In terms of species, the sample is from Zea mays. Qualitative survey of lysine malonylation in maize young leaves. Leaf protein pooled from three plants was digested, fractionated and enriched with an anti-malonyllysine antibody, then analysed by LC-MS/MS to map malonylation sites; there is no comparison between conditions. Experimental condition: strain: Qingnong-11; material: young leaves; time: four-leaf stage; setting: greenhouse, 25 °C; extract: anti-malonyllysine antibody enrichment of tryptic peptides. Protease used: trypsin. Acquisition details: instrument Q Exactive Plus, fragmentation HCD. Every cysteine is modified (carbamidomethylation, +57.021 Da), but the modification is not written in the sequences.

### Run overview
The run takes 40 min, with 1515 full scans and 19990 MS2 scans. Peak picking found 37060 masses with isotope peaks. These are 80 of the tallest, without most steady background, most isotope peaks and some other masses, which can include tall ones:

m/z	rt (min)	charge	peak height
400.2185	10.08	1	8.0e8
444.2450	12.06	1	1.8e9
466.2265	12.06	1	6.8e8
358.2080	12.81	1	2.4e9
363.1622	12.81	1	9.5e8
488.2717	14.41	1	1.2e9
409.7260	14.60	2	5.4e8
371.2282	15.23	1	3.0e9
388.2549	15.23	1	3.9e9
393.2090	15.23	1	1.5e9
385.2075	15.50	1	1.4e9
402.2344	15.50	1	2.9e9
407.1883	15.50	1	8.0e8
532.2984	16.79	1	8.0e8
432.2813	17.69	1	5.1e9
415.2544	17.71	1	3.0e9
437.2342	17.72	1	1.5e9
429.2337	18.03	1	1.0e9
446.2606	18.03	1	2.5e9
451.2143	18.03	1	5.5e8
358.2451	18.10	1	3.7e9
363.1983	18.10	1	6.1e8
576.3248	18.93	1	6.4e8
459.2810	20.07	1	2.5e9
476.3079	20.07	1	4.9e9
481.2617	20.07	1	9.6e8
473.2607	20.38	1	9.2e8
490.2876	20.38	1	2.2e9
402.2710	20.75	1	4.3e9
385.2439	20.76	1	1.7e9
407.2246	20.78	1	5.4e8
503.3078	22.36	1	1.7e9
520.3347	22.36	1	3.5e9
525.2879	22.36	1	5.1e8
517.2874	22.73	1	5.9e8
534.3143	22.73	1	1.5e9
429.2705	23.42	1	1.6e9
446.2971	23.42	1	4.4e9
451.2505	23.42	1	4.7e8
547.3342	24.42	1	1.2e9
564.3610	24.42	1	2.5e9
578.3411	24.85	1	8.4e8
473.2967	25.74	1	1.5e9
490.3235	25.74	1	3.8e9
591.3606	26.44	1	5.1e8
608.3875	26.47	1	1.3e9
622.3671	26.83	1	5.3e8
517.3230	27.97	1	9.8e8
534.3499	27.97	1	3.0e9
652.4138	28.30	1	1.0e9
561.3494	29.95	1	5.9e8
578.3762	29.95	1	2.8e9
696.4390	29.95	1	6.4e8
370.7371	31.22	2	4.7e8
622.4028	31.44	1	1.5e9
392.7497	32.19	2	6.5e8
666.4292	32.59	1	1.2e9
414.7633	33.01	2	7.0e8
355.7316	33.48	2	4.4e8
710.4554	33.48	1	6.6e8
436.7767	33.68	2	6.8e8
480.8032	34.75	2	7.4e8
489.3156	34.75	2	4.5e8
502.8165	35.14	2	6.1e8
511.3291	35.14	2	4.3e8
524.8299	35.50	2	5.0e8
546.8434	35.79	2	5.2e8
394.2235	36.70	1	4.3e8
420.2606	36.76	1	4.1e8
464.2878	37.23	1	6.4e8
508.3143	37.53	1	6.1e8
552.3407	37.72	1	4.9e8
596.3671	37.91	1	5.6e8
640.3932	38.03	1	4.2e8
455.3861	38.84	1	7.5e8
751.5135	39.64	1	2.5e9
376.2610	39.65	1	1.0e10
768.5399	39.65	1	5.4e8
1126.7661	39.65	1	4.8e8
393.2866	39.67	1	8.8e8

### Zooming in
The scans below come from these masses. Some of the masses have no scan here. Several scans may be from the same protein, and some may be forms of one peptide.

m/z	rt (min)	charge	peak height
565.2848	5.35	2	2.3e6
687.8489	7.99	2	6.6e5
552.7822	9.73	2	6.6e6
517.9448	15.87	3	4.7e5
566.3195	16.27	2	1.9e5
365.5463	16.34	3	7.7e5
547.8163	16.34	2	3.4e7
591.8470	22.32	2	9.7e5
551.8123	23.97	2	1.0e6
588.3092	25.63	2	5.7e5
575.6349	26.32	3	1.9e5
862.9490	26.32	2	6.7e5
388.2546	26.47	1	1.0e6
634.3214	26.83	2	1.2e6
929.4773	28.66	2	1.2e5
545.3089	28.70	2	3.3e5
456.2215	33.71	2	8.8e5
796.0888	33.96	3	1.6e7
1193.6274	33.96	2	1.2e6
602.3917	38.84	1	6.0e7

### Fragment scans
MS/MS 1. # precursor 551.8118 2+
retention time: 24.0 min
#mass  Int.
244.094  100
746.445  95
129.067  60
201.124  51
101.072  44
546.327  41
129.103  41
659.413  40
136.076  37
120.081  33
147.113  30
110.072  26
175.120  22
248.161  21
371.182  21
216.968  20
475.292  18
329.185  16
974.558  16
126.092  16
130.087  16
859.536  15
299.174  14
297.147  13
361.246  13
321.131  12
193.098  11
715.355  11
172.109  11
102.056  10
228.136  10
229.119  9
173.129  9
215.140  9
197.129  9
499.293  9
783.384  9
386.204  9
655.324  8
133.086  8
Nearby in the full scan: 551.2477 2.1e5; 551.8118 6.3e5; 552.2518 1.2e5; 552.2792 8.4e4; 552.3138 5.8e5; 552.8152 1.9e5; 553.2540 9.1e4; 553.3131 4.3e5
Peptide: GADLSLANLTK (secure, 99%)
Ion assignments:
mz,ion
147.113,y1
248.161,y2
361.246,y3
475.292,y4
546.327,y5
659.413,y6
746.445,y7
859.536,y8
974.558,y9
129.067,b2
244.094,b3
129.103,y1-18
130.087,y1-17
101.072,a2
173.129,internal LS-28
197.129,internal LT-18
201.124,internal LS
215.140,internal LT
228.136,internal NL
229.119,internal DL
299.174,internal LAN
329.185,internal NLT
386.204,internal SLAN

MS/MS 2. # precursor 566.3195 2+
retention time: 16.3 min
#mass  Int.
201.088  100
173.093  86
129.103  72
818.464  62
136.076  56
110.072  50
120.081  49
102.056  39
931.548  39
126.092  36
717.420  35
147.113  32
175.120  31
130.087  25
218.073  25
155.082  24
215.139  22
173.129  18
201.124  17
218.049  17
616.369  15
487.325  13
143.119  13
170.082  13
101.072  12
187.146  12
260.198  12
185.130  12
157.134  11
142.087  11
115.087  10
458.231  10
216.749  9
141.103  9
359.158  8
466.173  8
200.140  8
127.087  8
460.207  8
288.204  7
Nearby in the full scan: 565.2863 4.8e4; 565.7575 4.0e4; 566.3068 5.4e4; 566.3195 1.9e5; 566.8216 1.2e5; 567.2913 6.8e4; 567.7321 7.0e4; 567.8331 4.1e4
Peptide: AELTTEQVLK (secure, 99%)
Ion assignments:
mz,ion
147.113,y1
260.198,y2
487.325,y4
616.369,y5
717.420,y6
818.464,y7
931.548,y8
201.088,b2
129.103,y1-18
130.087,y1-17
173.093,a2
187.146,internal LT-28
215.139,internal LT
359.158,internal TEQ
458.231,internal TEQV
460.207,internal TTEQ
101.072,Q immonium
102.056,E immonium

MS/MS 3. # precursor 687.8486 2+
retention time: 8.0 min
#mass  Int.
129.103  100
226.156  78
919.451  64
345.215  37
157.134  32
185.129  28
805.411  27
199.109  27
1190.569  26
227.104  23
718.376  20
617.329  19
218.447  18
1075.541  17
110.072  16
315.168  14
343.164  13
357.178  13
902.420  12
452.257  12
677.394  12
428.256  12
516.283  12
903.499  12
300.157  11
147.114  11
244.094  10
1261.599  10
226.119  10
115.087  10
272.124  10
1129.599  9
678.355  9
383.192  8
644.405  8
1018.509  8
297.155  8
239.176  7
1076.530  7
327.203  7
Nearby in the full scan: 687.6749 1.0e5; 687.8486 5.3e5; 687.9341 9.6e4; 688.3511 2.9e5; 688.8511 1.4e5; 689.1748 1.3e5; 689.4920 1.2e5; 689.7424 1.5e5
Peptide: IADGVNSTTGNPTK (secure, 99%)
Ion assignments:
mz,ion
147.114,y1
345.215,y3
516.283,y5
617.329,y6
718.376,y7
805.411,y8
919.451,y9
1075.541,y11
1190.569,y12
1261.599,y13
185.129,b2
300.157,b3
357.178,b4
129.103,y1-18
327.203,y3-18
902.420,y9-17
157.134,a2
199.109,internal PT
244.094,internal ADG
272.124,internal DGV
343.164,internal ADGV
1076.530,y11 isotope

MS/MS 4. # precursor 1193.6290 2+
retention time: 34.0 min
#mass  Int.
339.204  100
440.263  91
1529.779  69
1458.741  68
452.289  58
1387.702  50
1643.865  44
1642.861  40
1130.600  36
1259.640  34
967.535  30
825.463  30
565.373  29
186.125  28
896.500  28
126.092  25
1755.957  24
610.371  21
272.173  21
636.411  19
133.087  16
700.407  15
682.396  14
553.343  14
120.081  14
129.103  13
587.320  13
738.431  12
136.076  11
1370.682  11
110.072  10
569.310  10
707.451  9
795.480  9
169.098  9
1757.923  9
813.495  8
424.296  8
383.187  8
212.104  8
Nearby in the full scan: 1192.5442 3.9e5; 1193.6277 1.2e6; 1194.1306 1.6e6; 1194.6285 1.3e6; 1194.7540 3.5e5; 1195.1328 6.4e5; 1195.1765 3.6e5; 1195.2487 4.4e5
Peptide: FTPAK(+86.00)LLAAQEYAASQGLPAPR (secure, 99%)
Ion assignments:
mz,ion
272.173,y2
440.263,y4
553.343,y5
610.371,y6
738.431,y7
825.463,y8
896.500,y9
967.535,y10
1130.600,y11
1259.640,y12
1387.702,y13
1458.741,y14
1529.779,y15
1642.861,y16
1755.957,y17
1370.682,y13-17
169.098,internal PA
339.204,internal GLPA
120.081,F immonium
136.076,Y immonium
1643.865,y16 isotope

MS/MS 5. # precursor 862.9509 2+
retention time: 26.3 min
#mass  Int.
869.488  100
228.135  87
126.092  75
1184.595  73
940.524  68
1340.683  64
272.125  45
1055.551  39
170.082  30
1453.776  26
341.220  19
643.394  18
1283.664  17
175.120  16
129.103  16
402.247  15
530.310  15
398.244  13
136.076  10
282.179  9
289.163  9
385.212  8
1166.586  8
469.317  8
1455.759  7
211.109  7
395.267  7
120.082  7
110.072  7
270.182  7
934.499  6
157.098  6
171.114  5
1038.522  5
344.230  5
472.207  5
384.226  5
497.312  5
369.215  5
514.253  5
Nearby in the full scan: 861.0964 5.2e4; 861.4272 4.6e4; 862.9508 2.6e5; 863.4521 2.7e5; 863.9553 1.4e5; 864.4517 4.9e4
Peptide: GK(+86.00)LGVEDAPELQLNR (secure, 99%)
Ion assignments:
mz,ion
175.120,y1
289.163,y2
402.247,y3
530.310,y4
643.394,y5
869.488,y7
940.524,y8
1055.551,y9
1184.595,y10
1283.664,y11
1340.683,y12
1453.776,y13
272.125,b2
385.212,b3
1038.522,y9-17
1166.586,y10-18
129.103,internal GV-28
157.098,internal GV
171.114,internal LG
228.135,internal LN
270.182,internal LGV

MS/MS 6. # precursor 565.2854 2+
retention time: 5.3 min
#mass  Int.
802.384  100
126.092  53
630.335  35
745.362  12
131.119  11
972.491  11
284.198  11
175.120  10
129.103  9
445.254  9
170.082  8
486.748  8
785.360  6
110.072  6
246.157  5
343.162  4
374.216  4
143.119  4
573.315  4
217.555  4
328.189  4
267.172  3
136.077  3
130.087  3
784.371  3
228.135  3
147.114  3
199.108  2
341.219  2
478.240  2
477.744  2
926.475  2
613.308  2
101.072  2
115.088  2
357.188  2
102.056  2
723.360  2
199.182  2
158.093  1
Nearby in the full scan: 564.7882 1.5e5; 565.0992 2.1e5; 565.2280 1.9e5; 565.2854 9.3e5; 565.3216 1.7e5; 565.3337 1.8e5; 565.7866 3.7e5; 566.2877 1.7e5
Peptide: LK(+86.00)GDGQAQAR (secure, 99%)
Ion assignments:
mz,ion
175.120,y1
246.157,y2
374.216,y3
445.254,y4
573.315,y5
630.335,y6
745.362,y7
802.384,y8
328.189,b2
343.162,b6^2+
158.093,y1-17
357.188,y3-17
613.308,y6-17
784.371,y8-18
785.360,y8-17
101.072,Q immonium

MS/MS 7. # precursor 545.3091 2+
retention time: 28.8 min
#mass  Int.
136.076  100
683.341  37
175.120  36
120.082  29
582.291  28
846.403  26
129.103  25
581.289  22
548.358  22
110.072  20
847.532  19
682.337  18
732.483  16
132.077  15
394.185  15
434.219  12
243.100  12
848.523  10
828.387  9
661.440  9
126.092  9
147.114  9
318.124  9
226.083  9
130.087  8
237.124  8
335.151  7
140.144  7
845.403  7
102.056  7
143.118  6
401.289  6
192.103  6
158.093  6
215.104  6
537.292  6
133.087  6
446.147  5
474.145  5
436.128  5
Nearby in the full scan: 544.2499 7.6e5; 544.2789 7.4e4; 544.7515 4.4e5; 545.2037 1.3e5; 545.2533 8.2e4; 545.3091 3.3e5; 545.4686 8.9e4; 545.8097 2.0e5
Peptide: NQDAIFLLR (secure, 99%)
Ion assignments:
mz,ion
175.120,y1
401.289,y3
548.358,y4
661.440,y5
732.483,y6
158.093,y1-17
226.083,b2-17
120.082,F immonium

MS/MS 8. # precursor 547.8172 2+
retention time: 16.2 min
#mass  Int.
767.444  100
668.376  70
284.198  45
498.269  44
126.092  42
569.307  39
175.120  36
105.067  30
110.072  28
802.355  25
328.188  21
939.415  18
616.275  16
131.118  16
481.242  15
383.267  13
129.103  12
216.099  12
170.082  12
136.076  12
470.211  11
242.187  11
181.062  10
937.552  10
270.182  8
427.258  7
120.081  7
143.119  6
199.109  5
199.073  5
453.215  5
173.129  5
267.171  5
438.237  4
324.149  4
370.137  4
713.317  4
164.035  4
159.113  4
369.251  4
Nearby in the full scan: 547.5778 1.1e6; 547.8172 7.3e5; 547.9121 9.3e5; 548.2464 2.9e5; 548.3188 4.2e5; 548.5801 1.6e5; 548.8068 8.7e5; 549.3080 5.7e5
Peptide: IK(+86.00)VVAPPER (secure, 99%)
Ion assignments:
mz,ion
175.120,y1
498.269,y4
569.307,y5
668.376,y6
767.444,y7
328.188,b2
427.258,b3
481.242,y4-17
270.182,internal VVA

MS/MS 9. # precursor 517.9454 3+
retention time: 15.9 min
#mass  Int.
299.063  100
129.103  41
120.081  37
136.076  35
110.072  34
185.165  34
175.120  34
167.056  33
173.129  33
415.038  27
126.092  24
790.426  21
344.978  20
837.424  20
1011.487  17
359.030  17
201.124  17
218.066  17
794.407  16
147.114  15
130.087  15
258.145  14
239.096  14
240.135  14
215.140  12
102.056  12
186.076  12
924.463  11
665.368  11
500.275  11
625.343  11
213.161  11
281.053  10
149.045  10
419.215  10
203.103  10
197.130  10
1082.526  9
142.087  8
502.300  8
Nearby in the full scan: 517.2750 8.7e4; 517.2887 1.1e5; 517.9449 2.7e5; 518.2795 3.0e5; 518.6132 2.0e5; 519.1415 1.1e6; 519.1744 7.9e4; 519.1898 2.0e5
Peptide: VLGSLASSPDHDVVR (secure, 99%)
Ion assignments:
mz,ion
175.120,y1
625.343,y5
837.424,y7
419.215,y7^2+
924.463,y8
1011.487,y9
1082.526,y10
213.161,b2
185.165,a2
240.135,internal LGS-18
258.145,internal LGS
110.072,H immonium

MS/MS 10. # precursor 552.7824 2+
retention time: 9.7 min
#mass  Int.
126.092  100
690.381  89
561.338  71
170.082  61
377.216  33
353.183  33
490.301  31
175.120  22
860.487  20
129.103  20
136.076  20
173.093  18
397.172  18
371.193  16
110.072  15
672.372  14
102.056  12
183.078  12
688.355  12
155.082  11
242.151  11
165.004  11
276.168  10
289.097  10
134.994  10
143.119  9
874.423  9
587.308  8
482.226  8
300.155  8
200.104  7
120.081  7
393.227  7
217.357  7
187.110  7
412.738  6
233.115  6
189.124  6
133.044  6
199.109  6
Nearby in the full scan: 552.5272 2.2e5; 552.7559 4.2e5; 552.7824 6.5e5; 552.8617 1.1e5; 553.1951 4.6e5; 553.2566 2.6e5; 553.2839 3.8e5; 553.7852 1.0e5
Peptide: EAK(+86.00)EALTTR (secure, 99%)
Ion assignments:
mz,ion
175.120,y1
276.168,y2
377.216,y3
490.301,y4
561.338,y5
690.381,y6
672.372,y6-18
183.078,b2-18
397.172,b3-18
102.056,a1
173.093,a2

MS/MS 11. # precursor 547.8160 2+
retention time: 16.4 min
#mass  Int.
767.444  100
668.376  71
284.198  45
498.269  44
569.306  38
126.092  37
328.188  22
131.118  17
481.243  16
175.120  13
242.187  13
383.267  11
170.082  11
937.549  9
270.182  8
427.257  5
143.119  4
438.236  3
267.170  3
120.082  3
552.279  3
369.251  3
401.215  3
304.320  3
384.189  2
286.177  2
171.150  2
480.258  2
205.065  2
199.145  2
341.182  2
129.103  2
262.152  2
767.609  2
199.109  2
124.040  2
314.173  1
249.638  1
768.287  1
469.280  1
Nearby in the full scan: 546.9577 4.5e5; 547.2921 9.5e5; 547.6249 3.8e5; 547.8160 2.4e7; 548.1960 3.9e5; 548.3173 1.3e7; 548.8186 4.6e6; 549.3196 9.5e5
The same precursor as scan 8 and at about the same time. Recurring here: that scan's b2, b3, y1, y4, y5, y6 and y7.
Peptide: IK(+86.00)VVAPPER (secure, 99%)
Ion assignments:
mz,ion
175.120,y1
401.215,y3
498.269,y4
249.638,y4^2+
569.306,y5
668.376,y6
767.444,y7
328.188,b2
427.257,b3
384.189,y3-17
480.258,y4-18
481.243,y4-17
552.279,y5-17
171.150,internal VV-28
199.145,internal VV
270.182,internal VVA
286.177,internal K(+86.00)V-28
314.173,internal K(+86.00)V

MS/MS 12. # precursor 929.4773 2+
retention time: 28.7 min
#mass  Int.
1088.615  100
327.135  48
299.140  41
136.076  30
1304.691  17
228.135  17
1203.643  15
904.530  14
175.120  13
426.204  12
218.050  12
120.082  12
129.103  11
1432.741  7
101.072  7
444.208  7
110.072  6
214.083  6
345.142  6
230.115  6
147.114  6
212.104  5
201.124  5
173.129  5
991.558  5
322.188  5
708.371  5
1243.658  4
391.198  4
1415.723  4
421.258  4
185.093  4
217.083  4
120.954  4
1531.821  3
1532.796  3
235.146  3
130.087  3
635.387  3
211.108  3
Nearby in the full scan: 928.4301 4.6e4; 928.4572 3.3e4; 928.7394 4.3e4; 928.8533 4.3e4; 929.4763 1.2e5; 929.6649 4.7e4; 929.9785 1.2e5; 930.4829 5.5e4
Peptide: YYVQTDPSPTATIVFR (secure, 99%)
Ion assignments:
mz,ion
175.120,y1
322.188,y2
421.258,y3
635.387,y5
904.530,y8
991.558,y9
1088.615,y10
1203.643,y11
1304.691,y12
1432.741,y13
1531.821,y14
327.135,b2
426.204,b3
1415.723,y13-17
708.371,y13-17^2+
299.140,a2
185.093,internal PS
212.104,internal QT-18
217.083,internal TD
228.135,internal VQ
230.115,internal QT
345.142,internal QTD
391.198,internal YVQ
444.208,internal VQTD
101.072,Q immonium
120.082,F immonium
136.076,Y immonium

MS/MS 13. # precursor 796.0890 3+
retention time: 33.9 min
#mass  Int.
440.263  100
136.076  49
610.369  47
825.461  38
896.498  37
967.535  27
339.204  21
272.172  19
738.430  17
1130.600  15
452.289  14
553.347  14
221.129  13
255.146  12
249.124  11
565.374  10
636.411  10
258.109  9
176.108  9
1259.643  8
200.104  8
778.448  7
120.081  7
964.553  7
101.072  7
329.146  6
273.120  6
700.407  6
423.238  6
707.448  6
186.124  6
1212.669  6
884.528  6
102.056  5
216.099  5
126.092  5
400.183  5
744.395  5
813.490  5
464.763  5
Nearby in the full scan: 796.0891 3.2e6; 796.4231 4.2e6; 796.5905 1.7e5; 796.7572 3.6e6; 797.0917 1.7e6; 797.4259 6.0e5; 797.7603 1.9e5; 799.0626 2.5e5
The same neutral mass as scan 4, in a different charge state and at about the same time. Shared peaks include scan 4's y5, y6, y7, y8, y9, y10, y11 and y12.
Peptide: FTPAK(+86.00)LLAAQEYAASQGLPAPR (secure, 99%)
Ion assignments:
mz,ion
272.172,y2
440.263,y4
553.347,y5
610.369,y6
738.430,y7
825.461,y8
896.498,y9
967.535,y10
1130.600,y11
1259.643,y12
249.124,b2
744.395,b6
464.763,b8^2+
255.146,y2-17
423.238,y4-17
221.129,a2
200.104,internal AQ
216.099,internal SQ
258.109,internal QE
273.120,internal SQG
329.146,internal AQE
339.204,internal GLPA
400.183,internal AAQE
101.072,Q immonium
102.056,E immonium
120.081,F immonium
136.076,Y immonium

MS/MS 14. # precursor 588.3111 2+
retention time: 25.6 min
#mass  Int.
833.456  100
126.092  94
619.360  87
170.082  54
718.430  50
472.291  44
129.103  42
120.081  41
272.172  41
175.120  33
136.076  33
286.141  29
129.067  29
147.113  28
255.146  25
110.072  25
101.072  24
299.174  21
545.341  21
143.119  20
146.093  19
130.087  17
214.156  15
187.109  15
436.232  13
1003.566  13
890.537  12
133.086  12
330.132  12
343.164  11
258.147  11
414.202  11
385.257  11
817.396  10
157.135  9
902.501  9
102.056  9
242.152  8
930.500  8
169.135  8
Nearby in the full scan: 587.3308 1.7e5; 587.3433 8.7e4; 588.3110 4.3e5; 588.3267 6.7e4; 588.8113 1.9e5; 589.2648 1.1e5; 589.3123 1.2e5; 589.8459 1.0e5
Peptide: GAK(+86.00)DVFSLPR (secure, 99%)
Ion assignments:
mz,ion
175.120,y1
272.172,y2
385.257,y3
472.291,y4
619.360,y5
718.430,y6
833.456,y7
129.067,b2
343.164,b3
255.146,y2-17
101.072,a2
258.147,internal AK(+86.00)-28
286.141,internal AK(+86.00)
330.132,internal K(+86.00)D
120.081,F immonium

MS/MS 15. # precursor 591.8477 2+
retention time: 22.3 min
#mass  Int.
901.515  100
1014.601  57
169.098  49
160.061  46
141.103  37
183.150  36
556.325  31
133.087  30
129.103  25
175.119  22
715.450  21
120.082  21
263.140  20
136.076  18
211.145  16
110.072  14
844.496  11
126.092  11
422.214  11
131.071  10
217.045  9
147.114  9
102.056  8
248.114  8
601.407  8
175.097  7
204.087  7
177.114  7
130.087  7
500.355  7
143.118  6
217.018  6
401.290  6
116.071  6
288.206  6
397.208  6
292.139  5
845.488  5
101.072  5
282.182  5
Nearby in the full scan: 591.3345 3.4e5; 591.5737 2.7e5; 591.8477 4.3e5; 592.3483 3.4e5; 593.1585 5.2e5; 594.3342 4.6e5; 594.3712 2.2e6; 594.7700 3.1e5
Peptide: APLGENTVLLR (secure, 99%)
Ion assignments:
mz,ion
175.119,y1
288.206,y2
401.290,y3
500.355,y4
601.407,y5
715.450,y6
844.496,y7
901.515,y8
1014.601,y9
556.325,y10^2+
169.098,b2
282.182,b3
141.103,a2
183.150,internal PL-28
211.145,internal PL
397.208,internal PLGE
102.056,E immonium
845.488,y7 isotope

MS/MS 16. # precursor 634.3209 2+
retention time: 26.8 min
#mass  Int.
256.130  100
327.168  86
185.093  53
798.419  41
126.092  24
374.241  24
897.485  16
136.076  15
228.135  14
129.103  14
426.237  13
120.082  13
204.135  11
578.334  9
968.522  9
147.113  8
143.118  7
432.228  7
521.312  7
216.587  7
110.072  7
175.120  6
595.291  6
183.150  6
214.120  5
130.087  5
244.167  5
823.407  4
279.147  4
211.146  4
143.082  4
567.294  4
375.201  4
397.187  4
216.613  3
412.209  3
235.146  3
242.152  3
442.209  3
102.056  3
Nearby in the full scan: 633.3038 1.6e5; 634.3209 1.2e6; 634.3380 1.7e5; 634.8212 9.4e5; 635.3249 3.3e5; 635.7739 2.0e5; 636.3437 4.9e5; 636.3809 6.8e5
Peptide: (+42.01)-AAAAVYGGFK(+86.00)GK (secure, 99%)
Ion assignments:
mz,ion
147.113,y1
204.135,y2
185.093,b2
256.130,b3
327.168,b4
426.237,b5
129.103,y1-18
130.087,y1-17
228.135,a3
143.082,internal AA
214.120,internal AAA
242.152,internal AAV
120.082,F immonium
136.076,Y immonium

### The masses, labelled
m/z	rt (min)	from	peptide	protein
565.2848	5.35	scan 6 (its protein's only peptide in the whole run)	LK(+86.00)GDGQAQAR	Glutathione S-transferase (A0A8J8XU21) (rests on one peptide)
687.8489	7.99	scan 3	IADGVNSTTGNPTK	HB transcription factor (K7VAE7)
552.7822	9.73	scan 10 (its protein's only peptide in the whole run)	EAK(+86.00)EALTTR	10-deacetylbaccatin III 10-O-acetyltransferase (B6TXM6) (rests on one peptide)
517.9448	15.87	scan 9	VLGSLASSPDHDVVR	Aminopeptidase (A0A1D6H703)
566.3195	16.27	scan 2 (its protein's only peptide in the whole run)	AELTTEQVLK	Vacuolar proton pump subunit H (A0A3L6E0V3) (rests on one peptide)
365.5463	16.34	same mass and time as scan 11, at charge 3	IK(+86.00)VVAPPER	Actin-1 (A0A804M300)
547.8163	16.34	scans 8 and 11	IK(+86.00)VVAPPER	Actin-1 (A0A804M300)
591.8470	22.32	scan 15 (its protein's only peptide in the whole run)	APLGENTVLLR	60S ribosomal protein L18-3 (A0A1D6LZA7) (rests on one peptide)
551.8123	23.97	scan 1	GADLSLANLTK	HB transcription factor (K7VAE7)
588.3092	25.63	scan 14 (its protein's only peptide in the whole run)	GAK(+86.00)DVFSLPR	Peptide deformylase (A0A3L6DJQ9) (rests on one peptide)
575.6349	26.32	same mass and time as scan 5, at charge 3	GK(+86.00)LGVEDAPELQLNR	40S ribosomal protein S20 (B6T6T3)
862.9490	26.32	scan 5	GK(+86.00)LGVEDAPELQLNR	40S ribosomal protein S20 (B6T6T3)
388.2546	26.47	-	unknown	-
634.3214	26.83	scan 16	(+42.01)-AAAAVYGGFK(+86.00)GK	40S ribosomal protein S20 (B6T6T3)
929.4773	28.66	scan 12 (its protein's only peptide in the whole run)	YYVQTDPSPTATIVFR	Subtilisin-like protease SBT1.4 (A0A3L6EUD8) (rests on one peptide)
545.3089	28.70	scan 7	NQDAIFLLR	Aminopeptidase (A0A1D6H703)
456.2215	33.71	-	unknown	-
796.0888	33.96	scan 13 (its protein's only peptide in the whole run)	FTPAK(+86.00)LLAAQEYAASQGLPAPR	PLS1 (rests on one peptide)
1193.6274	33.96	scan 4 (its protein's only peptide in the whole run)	FTPAK(+86.00)LLAAQEYAASQGLPAPR	PLS1 (rests on one peptide)
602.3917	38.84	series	likely an ethoxylated polymer, in a series 44.026 Da apart in neutral mass	-

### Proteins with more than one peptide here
- Scans 1 and 3: 2 peptides of HB transcription factor (LOC103634821, K7VAE7). These scans cover residues 128-138 and 183-196 of its 202 residues.
- Scans 5 and 16: 2 peptides of 40S ribosomal protein S20 (LOC118473410, B6T6T3). These scans cover residues 2-26 of its 126 residues.
- Scans 7 and 9: 2 peptides of Aminopeptidase (LOC103627107, A0A1D6H703). These scans cover residues 744-758 and 771-779 of its 879 residues.